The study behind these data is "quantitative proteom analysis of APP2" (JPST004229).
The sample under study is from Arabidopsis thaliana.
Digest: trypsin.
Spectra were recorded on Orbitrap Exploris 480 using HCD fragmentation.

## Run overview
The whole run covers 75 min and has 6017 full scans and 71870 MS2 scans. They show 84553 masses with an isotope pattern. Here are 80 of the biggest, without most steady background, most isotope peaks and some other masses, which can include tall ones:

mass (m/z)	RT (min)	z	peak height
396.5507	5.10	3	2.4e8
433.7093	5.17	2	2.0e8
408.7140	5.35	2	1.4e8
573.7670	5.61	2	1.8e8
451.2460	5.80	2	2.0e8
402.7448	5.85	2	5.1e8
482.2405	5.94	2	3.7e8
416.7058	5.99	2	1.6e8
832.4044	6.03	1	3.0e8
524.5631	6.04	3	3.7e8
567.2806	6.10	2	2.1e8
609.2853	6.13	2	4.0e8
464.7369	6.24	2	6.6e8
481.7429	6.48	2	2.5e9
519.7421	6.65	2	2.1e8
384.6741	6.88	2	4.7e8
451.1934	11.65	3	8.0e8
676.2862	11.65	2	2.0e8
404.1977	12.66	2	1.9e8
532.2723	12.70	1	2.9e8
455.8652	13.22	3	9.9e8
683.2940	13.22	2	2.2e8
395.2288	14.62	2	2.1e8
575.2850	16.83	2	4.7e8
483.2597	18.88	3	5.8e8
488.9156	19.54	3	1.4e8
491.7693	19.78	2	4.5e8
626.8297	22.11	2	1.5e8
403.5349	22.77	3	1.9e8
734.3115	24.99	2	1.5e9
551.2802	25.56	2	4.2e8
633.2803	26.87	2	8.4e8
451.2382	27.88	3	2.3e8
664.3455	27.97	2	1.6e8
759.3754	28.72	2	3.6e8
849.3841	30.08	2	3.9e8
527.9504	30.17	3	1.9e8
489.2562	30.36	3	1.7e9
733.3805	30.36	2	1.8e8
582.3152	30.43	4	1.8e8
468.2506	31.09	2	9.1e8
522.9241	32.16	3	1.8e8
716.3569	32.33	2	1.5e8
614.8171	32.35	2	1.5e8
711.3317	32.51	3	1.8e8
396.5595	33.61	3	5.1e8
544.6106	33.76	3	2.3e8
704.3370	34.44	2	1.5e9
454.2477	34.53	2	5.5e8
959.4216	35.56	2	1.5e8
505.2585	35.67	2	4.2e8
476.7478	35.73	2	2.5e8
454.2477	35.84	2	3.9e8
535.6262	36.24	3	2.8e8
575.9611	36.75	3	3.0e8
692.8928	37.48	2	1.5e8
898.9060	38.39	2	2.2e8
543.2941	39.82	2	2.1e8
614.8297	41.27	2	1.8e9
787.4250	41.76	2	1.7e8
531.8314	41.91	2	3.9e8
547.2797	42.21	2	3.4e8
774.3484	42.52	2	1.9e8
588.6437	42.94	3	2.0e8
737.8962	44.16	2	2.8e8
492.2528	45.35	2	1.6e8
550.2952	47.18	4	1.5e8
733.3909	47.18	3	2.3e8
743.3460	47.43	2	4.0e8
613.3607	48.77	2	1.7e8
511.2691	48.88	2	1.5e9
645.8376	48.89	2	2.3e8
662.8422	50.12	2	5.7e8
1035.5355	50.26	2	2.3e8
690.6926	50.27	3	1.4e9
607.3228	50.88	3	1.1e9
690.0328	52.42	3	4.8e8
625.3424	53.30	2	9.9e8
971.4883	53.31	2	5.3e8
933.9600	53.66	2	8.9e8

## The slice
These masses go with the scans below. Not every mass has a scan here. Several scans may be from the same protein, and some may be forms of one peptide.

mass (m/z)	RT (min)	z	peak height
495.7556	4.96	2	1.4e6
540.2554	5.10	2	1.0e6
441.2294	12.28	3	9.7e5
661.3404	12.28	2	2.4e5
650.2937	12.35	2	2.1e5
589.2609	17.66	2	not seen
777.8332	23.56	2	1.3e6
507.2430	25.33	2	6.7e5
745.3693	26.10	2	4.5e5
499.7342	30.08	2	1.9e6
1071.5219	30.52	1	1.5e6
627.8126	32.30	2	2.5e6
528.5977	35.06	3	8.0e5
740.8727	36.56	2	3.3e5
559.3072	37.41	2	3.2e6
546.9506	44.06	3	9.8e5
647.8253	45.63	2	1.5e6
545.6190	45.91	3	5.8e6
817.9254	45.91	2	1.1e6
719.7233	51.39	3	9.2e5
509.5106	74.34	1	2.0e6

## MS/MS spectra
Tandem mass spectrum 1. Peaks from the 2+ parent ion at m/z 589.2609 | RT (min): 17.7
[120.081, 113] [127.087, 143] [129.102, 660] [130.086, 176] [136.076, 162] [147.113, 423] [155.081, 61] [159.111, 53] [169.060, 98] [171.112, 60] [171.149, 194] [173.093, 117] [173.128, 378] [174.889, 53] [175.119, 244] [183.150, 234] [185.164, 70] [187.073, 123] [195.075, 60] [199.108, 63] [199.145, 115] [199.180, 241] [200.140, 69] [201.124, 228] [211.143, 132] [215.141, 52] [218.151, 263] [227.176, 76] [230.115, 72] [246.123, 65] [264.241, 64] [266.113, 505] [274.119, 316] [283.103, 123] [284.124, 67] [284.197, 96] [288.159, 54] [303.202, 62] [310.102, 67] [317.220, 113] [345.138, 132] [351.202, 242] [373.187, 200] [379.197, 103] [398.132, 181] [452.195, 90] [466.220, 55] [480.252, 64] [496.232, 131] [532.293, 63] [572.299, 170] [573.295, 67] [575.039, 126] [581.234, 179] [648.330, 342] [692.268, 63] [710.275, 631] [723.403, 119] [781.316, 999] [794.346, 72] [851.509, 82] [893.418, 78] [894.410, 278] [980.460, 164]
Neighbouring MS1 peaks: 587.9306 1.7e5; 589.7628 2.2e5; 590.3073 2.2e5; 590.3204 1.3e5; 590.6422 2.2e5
Assignments:
169.060	b2-H2O
175.119	y1
187.073	b2
266.113	b3-H2O
284.124	b3
379.197	b4-H2O
452.195	y3
496.232	y8++
581.234	y4
692.268	y5-H2O
710.275	y5
781.316	y6
894.410	y7
Likeliest peptide: EGPLAEENM[Dioxidation]R, 0.90
Source protein: Elongation factor 2 (LOS1, Q9ASR1)

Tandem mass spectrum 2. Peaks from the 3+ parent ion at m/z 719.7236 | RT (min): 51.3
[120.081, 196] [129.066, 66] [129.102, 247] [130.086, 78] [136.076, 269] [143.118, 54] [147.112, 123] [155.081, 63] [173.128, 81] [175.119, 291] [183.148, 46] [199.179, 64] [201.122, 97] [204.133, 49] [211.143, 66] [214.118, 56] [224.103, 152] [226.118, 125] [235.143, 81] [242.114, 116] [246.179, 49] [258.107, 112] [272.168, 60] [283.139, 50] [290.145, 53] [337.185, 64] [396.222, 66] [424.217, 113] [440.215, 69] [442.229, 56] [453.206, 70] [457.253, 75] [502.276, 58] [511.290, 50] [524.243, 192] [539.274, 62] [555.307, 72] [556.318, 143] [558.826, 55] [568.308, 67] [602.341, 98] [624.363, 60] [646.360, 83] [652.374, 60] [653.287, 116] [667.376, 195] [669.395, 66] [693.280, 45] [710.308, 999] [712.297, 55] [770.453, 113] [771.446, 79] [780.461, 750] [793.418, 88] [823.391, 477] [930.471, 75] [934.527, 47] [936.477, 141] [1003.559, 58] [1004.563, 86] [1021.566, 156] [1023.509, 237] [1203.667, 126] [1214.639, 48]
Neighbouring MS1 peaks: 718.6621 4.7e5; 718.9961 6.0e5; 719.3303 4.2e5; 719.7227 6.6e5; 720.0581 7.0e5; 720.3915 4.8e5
Assignments:
136.076	immonium Y
155.081	PG internal
173.128	SL-CO internal
175.119	y1
183.148	LP-CO internal
201.122	SL internal
211.143	LP internal
224.103	PGS-H2O internal
226.118	b4-H2O++
242.114	PGS internal
258.107	GEA internal
290.145	y2
337.185	b3-NH3
440.215	PQDV internal
442.229	QDVV internal
453.206	y3
502.276	b10-H2O++
511.290	b10++
524.243	y4
558.826	b11-H2O++
568.308	b5
602.341	b12-H2O++
653.287	y5
667.376	b6
693.280	y6-NH3
710.308	y6
780.461	b7
823.391	y7
934.527	b9
936.477	y8
1003.559	b10-H2O
1021.566	b10
1023.509	y9
1203.667	b12-H2O
Likeliest peptide: KPQDVVLPGSLSLLGEAYDR, 0.99
Source protein: Phytoene synthase 1, chloroplastic (PSY1, P37271)

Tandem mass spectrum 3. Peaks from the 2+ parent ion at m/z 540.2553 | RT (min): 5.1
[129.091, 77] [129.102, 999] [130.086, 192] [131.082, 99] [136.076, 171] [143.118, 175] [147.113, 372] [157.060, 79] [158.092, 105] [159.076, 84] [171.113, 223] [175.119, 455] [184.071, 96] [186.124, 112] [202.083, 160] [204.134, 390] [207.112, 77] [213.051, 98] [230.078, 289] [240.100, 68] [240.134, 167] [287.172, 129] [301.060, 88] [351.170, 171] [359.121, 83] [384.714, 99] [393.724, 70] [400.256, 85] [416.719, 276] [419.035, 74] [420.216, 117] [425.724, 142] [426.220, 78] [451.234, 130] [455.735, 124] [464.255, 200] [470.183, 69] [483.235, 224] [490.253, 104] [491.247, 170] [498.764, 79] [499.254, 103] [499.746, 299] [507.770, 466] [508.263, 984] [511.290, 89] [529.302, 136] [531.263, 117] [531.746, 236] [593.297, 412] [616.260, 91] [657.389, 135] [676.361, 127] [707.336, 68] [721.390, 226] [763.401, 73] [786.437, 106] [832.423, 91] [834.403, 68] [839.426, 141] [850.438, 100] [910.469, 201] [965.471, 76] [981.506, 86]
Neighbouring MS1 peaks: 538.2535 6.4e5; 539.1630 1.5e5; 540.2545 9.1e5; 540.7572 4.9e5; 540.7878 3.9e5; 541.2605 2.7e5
Assignments:
129.102	y1-H2O
130.086	y1-NH3
147.113	y1
186.124	y2-H2O
202.083	a2
204.134	y2
213.051	b2-NH3
230.078	b2
287.172	y3-CH4SO
351.170	y3
359.121	b3
393.724	y7-CH4SO++
400.256	y4-CH4SO
416.719	y7-H2O++
425.724	y7++
451.234	y8-CH4SO++
464.255	y4
470.183	b4-NH3
483.235	y8++
529.302	y5-CH4SO
531.746	parent-NH3++
593.297	y5
616.260	b5
721.390	y6
786.437	y7-CH4SO
832.423	y7-H2O
850.438	y7
965.471	y8
Likeliest peptide: NDEKELM[Oxidation]GK, 0.99
Source protein: Elongation factor 2 (LOS1, Q9ASR1)

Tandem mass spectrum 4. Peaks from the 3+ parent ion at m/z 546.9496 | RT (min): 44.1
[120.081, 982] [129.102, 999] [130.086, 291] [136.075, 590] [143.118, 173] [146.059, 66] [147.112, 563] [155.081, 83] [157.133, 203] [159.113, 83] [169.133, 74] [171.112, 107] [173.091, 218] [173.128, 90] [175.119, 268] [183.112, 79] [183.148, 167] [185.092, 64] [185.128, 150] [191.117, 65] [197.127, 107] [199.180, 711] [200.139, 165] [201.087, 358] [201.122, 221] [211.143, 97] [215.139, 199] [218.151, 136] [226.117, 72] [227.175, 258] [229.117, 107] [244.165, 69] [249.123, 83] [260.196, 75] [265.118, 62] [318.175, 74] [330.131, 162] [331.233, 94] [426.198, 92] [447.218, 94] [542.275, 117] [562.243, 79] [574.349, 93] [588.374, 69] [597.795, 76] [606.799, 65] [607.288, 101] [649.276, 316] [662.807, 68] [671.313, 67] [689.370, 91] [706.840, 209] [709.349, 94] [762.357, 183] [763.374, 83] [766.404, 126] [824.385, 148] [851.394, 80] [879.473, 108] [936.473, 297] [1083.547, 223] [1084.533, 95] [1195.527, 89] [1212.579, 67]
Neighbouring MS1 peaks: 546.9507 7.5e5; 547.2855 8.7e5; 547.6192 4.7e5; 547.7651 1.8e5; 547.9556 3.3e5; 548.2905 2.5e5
Assignments:
120.081	immonium F
129.102	y1-H2O
130.086	y1-NH3
147.112	y1
157.133	LA-CO internal
173.091	AE-CO internal
185.128	LA internal
199.180	a2
200.139	y2-H2O
201.087	AE internal
201.122	y2-NH3
218.151	y2
227.175	b2
229.117	DL internal
330.131	AEE internal
331.233	y3
542.275	y9++
574.349	y5
597.795	y10-H2O++
606.799	y10++
662.807	y11-NH3++
671.313	y11++
689.370	y6
706.840	y12++
763.374	y13++
879.473	y7
936.473	y8
1083.547	y9
1212.579	y10
Likeliest peptide: ILAEEFGW[Trp->Kynurenin]DKDLAK, 0.85
Source protein: Elongation factor 2 (LOS1, Q9ASR1)

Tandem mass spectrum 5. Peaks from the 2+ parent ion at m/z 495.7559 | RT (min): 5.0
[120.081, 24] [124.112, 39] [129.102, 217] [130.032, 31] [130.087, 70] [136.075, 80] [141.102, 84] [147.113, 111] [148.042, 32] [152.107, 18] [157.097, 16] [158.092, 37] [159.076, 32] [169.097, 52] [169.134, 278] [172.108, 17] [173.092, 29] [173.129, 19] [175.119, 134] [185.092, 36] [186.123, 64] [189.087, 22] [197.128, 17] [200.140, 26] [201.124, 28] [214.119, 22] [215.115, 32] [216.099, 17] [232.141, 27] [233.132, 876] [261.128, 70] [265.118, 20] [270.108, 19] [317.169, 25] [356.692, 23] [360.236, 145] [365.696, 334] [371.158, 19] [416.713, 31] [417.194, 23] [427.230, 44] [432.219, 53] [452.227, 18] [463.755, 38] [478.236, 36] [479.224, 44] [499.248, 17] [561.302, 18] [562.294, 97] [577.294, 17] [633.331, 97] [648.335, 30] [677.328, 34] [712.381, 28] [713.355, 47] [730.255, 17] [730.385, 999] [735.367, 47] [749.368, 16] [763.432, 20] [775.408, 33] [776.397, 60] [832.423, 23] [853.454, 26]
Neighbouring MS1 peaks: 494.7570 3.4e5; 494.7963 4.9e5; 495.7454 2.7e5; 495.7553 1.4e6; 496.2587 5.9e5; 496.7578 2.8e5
Assignments:
141.102	PA-CO internal
158.092	y1-NH3
159.076	AS internal
169.097	PA internal
175.119	y1
186.123	KG internal
197.128	b2-CH4SO
215.115	y2-NH3
232.141	y2
233.132	a2
261.128	b2
317.169	y6++
356.692	y7-H2O++
360.236	y3
365.696	y7++
371.158	PASD internal
463.755	parent-CH4SO++
499.248	PASDK internal
562.294	y5
633.331	y6
712.381	y7-H2O
713.355	y7-NH3
730.385	y7
Likeliest peptide: M[Oxidation]IPASDKGR, 0.99
Source protein: Elongation factor 2 (LOS1, Q9ASR1)

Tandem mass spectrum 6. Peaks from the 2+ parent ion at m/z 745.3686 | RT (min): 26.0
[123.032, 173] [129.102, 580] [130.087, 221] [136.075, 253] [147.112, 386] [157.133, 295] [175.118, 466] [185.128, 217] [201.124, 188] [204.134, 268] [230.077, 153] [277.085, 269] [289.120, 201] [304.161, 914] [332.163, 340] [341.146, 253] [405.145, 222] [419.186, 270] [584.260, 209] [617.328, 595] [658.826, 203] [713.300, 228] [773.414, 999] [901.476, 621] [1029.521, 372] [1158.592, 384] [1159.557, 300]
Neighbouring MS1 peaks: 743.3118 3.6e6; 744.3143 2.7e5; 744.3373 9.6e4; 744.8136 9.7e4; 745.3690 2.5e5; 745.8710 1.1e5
Assignments:
157.133	a2
175.118	y1
185.128	b2
277.085	M[Oxidation]E internal
304.161	y2
332.163	b3
405.145	M[Oxidation]EQ internal
419.186	y3
617.328	y5
773.414	y7
901.476	y8
1029.521	y9
Likeliest peptide: AIM[Oxidation]EQQGVVVDER, 0.99
Source protein: Putative peptide transporter protein (At1g64500, Q8VZN7)

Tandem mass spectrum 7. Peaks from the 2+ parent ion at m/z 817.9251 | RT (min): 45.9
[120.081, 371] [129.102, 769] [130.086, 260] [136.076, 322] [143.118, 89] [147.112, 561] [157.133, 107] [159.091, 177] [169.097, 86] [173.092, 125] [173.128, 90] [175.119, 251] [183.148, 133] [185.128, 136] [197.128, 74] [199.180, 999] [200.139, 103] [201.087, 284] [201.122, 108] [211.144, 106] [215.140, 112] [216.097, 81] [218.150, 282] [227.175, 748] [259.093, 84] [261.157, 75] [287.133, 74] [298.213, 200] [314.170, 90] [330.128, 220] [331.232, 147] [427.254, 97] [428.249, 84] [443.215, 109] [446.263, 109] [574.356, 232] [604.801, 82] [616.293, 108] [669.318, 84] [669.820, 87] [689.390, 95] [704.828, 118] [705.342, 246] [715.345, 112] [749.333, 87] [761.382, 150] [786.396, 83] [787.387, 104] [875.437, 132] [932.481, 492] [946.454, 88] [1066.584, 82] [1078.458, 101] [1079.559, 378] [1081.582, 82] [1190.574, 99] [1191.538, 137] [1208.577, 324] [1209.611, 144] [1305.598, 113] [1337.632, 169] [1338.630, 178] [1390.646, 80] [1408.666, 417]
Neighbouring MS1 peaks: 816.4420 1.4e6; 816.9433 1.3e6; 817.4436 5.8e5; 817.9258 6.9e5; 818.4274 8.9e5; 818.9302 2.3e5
Against scan 4, the neutral mass is about 3.99 Da lighter. Recurring here: scan 4's b2, y1, y2, y3 and y5. Shifted by that mass, divided by the ion's charge: scan 4's y8 to 932.481, y9 to 1079.559, y10 to 1208.577, y10++ to 604.801, y11++ to 669.318.
Assignments:
120.081	immonium F
129.102	y1-H2O
130.086	y1-NH3
147.112	y1
157.133	LA-CO internal
159.091	immonium W
173.092	AE-CO internal
185.128	LA internal
199.180	a2
200.139	y2-H2O
201.087	AE internal
201.122	y2-NH3
218.150	y2
227.175	b2
259.093	EE internal
298.213	b3
314.170	LAE internal
330.128	AEE internal
331.232	y3
427.254	b4
428.249	y4-H2O
443.215	LAEE internal
446.263	y4
574.356	y5
604.801	y10++
669.318	y11++
669.820	y11++ isotope
689.390	y6
704.828	y12++
761.382	y13++
932.481	y8
946.454	b8
1079.559	y9
1190.574	y10-H2O
1208.577	y10
1337.632	y11
1338.630	y11 isotope
1390.646	y12-H2O
1408.666	y12
Likeliest peptide: ILAEEFGWDKDLAK, 0.99
Source protein: Elongation factor 2 (LOS1, Q9ASR1)

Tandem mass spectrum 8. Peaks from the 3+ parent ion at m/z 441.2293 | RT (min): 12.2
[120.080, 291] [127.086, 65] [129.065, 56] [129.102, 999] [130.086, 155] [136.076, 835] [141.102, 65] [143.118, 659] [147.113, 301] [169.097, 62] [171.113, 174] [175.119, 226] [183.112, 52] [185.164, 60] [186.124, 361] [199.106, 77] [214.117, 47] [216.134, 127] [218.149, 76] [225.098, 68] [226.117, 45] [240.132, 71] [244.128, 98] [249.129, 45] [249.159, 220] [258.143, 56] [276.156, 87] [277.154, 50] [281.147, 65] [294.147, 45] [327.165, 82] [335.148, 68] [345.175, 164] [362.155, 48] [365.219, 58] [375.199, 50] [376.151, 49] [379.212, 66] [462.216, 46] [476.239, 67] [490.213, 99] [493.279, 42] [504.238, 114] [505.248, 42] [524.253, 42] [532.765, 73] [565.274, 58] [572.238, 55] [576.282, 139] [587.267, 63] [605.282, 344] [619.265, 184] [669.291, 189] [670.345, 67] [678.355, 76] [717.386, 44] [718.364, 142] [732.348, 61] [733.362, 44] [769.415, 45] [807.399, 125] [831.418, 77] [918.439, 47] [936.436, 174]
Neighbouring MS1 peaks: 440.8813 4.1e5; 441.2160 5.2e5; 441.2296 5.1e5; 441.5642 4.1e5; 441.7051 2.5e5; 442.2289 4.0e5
Assignments:
120.080	immonium F
129.102	y1-H2O
130.086	y1-NH3
143.118	a2
147.113	y1
171.113	b2
183.112	y3++
218.149	y2
240.132	b3-H2O
258.143	b3
327.165	SKE-H2O internal
345.175	SKE internal
365.219	y3
493.279	y4
524.253	y9-NH3++
532.765	y9++
576.282	y10++
678.355	y6
807.399	y7
918.439	y8-H2O
936.436	y8
Likeliest peptide: AVSKEEGQQFAK, 0.99
Source protein: Ras-related protein RABB1b (RABB1B, Q38922)

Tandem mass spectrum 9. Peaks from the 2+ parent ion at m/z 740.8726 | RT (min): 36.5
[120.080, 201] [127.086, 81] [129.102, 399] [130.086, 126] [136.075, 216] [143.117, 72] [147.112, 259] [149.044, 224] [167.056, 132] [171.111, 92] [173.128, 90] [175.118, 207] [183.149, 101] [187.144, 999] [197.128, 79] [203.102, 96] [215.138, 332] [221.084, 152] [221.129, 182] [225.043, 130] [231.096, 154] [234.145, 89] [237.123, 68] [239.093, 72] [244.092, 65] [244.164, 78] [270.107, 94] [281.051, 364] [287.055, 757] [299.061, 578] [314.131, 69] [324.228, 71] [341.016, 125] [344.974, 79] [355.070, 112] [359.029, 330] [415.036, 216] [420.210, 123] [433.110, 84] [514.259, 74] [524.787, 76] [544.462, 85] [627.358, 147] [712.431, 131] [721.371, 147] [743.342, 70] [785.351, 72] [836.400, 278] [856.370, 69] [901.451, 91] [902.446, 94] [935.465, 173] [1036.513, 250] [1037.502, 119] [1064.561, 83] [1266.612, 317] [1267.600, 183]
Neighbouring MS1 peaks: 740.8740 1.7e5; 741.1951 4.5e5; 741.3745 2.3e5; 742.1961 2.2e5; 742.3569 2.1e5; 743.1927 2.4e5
Assignments:
129.102	y1-H2O
130.086	y1-NH3
147.112	y1
187.144	a2
197.128	b2-H2O
215.138	b2
234.145	y2
420.210	y4
721.371	y7
836.400	y8
935.465	y9
1036.513	y10
1266.612	y12
Likeliest peptide: TITETVDSTIDASK, 0.99
Source protein: Alanine-tRNA ligase (At2g45060, Q94AZ5)

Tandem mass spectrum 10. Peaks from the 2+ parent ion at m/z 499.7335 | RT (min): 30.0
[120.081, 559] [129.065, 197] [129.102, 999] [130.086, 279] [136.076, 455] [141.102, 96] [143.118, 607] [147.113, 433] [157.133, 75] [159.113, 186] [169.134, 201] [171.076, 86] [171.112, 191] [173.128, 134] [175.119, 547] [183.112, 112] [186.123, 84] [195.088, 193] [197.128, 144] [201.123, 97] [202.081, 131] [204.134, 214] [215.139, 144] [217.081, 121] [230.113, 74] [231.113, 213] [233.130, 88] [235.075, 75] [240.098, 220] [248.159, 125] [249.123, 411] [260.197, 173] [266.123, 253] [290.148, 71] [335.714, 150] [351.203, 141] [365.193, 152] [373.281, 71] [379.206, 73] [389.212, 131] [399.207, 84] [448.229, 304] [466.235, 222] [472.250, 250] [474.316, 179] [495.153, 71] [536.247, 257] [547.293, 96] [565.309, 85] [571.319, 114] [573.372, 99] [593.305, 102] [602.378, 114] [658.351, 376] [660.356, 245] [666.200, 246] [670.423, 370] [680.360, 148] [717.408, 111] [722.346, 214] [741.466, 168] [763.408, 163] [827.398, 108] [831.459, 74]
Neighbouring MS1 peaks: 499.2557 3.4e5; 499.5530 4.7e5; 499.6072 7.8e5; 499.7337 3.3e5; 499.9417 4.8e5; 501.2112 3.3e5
Assignments:
120.081	immonium F
175.119	y1
249.123	a2
290.148	y2
389.212	y3
472.250	y4-CH4SO
536.247	y4
571.319	y5-CH4SO
658.351	y6-CH4SO
722.346	y6
Likeliest peptide: EFSVM[Oxidation]VDR, 0.99
Source protein: Probable alpha-mannosidase At5g13980 (At5g13980, Q8LPJ3)

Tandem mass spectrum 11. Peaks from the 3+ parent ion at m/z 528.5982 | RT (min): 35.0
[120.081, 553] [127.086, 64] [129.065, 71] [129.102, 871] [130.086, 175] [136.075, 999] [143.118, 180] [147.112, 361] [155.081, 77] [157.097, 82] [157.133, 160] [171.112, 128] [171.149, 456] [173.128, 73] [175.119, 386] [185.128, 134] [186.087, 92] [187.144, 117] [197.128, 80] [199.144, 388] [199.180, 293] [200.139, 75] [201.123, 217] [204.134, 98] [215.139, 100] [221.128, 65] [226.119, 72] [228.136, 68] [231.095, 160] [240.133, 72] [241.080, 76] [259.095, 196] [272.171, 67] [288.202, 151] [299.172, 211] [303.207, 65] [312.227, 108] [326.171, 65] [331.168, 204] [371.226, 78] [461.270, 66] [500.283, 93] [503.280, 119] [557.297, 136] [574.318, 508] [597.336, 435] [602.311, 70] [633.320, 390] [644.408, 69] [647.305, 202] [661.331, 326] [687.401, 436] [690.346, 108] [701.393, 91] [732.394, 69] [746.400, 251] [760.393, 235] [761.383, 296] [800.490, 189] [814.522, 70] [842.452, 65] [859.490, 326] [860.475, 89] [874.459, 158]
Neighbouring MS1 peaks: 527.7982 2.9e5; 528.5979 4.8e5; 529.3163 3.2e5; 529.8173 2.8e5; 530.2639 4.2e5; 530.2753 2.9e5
Assignments:
136.075	immonium Y
175.119	y1
288.202	y2
299.172	y5-CH4SO++
331.168	y5++
371.226	b3
500.283	y4-CH4SO
597.336	y5-CH4SO
647.305	b5
661.331	y5
732.394	a6
760.393	b6
Likeliest peptide: KLEM[Oxidation]ELYPM[Oxidation]EIR, 0.99
Source protein: Probable alpha-mannosidase At5g13980 (At5g13980, Q8LPJ3)

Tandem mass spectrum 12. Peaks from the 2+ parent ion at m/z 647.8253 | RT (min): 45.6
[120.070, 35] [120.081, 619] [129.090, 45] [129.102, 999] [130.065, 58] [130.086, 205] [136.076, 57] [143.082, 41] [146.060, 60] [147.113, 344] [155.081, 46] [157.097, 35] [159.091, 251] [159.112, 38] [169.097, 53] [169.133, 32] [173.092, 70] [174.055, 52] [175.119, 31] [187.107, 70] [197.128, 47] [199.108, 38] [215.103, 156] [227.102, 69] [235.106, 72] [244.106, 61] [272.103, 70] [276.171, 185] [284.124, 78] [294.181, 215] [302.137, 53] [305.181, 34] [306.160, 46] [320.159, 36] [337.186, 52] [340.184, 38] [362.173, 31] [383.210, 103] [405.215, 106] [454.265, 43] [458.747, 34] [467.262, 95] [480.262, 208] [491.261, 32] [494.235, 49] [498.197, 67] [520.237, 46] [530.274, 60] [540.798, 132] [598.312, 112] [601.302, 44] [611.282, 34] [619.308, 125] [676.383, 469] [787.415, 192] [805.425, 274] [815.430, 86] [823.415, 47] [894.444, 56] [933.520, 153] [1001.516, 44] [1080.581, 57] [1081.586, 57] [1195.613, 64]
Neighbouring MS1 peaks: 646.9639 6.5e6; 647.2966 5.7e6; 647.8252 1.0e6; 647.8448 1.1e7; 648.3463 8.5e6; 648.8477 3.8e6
Assignments:
120.081	immonium F
129.102	y1-H2O
130.086	y1-NH3
147.113	y1
159.091	immonium W
284.124	b3-H2O
302.137	b3
305.181	y3
491.261	y4
601.302	y5-H2O
823.415	y7
894.444	y8
Likeliest peptide: DSVVAGFQWASK, 0.95
Source protein: Elongation factor 2 (LOS1, Q9ASR1)

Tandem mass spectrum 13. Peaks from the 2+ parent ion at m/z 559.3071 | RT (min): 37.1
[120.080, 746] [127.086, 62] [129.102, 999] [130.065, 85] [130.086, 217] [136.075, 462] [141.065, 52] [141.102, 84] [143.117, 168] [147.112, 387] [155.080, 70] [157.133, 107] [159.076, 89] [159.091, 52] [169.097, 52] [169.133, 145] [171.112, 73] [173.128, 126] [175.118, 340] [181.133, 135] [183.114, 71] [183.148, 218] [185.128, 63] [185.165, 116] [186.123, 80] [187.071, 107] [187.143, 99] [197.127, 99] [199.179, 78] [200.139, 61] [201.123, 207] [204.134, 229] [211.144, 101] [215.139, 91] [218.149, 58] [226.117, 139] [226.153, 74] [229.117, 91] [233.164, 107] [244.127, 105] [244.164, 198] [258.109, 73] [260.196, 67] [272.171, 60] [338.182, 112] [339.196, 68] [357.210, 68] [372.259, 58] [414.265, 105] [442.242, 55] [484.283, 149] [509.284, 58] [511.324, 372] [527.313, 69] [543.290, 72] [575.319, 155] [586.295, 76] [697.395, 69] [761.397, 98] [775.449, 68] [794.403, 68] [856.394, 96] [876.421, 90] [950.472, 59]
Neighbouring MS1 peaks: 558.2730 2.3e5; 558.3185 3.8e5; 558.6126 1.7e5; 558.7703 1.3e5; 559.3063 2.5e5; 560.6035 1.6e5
Assignments:
129.102	y1-H2O
130.086	y1-NH3
147.112	y1
159.091	immonium W
200.139	y2-H2O
201.123	y2-NH3
218.149	y2
226.117	b2-H2O
244.127	b2
339.196	b3-H2O
357.210	b3
511.324	y5-CH4SO
543.290	b4
575.319	y5
697.395	y6-CH4SO
761.397	y6
Likeliest peptide: DKLWPM[Oxidation]LAK, 0.98
Source protein: Elongation factor 2 (LOS1, Q9ASR1)

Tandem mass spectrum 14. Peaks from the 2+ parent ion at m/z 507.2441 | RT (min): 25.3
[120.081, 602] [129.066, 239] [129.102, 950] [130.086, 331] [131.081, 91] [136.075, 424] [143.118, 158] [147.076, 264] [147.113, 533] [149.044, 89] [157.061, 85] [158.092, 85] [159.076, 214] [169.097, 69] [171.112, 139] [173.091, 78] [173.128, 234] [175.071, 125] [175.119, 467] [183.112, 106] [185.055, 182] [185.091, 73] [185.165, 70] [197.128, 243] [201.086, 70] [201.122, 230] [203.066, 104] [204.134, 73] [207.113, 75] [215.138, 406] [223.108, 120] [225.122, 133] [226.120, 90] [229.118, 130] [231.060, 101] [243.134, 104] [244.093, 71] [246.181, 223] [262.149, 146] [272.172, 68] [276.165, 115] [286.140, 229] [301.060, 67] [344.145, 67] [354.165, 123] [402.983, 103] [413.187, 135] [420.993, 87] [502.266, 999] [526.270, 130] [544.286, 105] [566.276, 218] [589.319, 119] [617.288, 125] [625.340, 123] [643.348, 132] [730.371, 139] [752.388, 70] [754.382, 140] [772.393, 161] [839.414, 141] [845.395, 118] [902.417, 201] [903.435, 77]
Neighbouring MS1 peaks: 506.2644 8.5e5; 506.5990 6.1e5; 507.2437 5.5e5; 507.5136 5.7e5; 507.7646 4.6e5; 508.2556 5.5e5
Assignments:
129.102	y1-H2O
130.086	y1-NH3
136.075	immonium Y
147.076	a2
147.113	y1
157.061	b2-H2O
175.071	b2
244.093	b3-H2O
246.181	y2
344.145	DLD internal
589.319	y5
752.388	y6
839.414	y7
Likeliest peptide: SSSYDLDVK, 0.99
Source protein: Phytoene synthase 1, chloroplastic (PSY1, P37271)

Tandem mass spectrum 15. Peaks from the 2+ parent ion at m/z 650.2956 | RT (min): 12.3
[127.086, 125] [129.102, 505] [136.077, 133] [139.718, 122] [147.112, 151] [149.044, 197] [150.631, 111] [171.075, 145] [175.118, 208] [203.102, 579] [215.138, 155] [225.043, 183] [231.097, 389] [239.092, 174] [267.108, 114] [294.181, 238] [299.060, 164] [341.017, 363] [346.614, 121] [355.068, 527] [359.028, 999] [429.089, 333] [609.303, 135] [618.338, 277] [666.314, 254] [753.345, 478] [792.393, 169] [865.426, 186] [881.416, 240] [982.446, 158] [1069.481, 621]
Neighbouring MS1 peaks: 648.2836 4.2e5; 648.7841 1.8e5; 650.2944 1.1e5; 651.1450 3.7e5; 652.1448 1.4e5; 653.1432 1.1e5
Assignments:
136.077	immonium Y
175.118	y1
203.102	a2
231.097	b2
666.314	y6
753.345	y7
881.416	y8
982.446	y9
1069.481	y10
Likeliest peptide: TESTQSSYSGPR, 0.99
Source protein: Putative peptide transporter protein (At1g64500, Q8VZN7)

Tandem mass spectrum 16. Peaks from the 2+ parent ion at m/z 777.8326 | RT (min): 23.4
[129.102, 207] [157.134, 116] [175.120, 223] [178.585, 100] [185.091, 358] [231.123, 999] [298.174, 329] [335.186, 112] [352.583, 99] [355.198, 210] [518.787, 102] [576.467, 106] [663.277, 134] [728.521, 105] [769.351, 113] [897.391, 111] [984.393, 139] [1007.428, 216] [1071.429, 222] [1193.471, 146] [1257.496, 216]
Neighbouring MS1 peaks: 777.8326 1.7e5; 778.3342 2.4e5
Assignments:
129.102	y1-H2O
185.091	b2
298.174	b3
355.198	b4
984.393	y9
1007.428	y10-CH4SO
1071.429	y10
1257.496	y12
Likeliest peptide: [Acetyl]-AALGESSSSEM[Oxidation]DNAK, 0.90
Source protein: Alanine-tRNA ligase (At2g45060, Q94AZ5)

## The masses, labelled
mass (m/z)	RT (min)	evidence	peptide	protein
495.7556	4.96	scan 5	M[Oxidation]IPASDKGR	LOS1
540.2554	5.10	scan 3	NDEKELM[Oxidation]GK	LOS1
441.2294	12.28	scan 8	AVSKEEGQQFAK	RABB1B
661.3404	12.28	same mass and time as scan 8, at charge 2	AVSKEEGQQFAK	RABB1B
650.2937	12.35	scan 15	TESTQSSYSGPR	Putative peptide transporter protein (Q8VZN7)
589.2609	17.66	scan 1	EGPLAEENM[Dioxidation]R	LOS1
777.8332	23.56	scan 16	[Acetyl]-AALGESSSSEM[Oxidation]DNAK	Alanine-tRNA ligase (Q94AZ5)
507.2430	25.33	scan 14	SSSYDLDVK	PSY1
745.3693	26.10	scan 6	AIM[Oxidation]EQQGVVVDER	Putative peptide transporter protein (Q8VZN7)
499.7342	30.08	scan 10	EFSVM[Oxidation]VDR	At5g13980
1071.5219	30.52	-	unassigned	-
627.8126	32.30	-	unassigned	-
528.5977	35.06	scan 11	KLEM[Oxidation]ELYPM[Oxidation]EIR	At5g13980
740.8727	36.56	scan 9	TITETVDSTIDASK	Alanine-tRNA ligase (Q94AZ5)
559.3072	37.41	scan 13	DKLWPM[Oxidation]LAK	LOS1
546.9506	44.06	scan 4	ILAEEFGW[Trp->Kynurenin]DKDLAK	LOS1
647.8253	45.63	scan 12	DSVVAGFQWASK	LOS1
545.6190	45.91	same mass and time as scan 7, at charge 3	ILAEEFGWDKDLAK	LOS1
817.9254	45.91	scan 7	ILAEEFGWDKDLAK	LOS1
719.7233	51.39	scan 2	KPQDVVLPGSLSLLGEAYDR	PSY1
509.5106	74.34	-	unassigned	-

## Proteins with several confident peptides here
- Scans 1, 3, 4, 5, 7, 12 and 13: 6 peptides of Elongation factor 2 (LOS1, Q9ASR1). These scans cover residues 292-300, 307-315, 383-391, 619-632 and 662-683 of its 843 residues.
- Scans 2 and 14: 2 peptides of Phytoene synthase 1, chloroplastic (PSY1, P37271). These scans cover residues 106-134 of its 422 residues.
- Scans 6 and 15: 2 peptides of Putative peptide transporter protein (At1g64500, Q8VZN7). These scans cover residues 158-169 and 236-248 of its 368 residues.
- Scans 9 and 16: 2 peptides of Alanine-tRNA ligase (At2g45060, Q94AZ5). These scans cover residues 2-16 and 59-72 of its 272 residues.
- Scans 10 and 11: 2 peptides of Probable alpha-mannosidase At5g13980 (At5g13980, Q8LPJ3). These scans cover residues 783-790 and 993-1004 of its 1024 residues.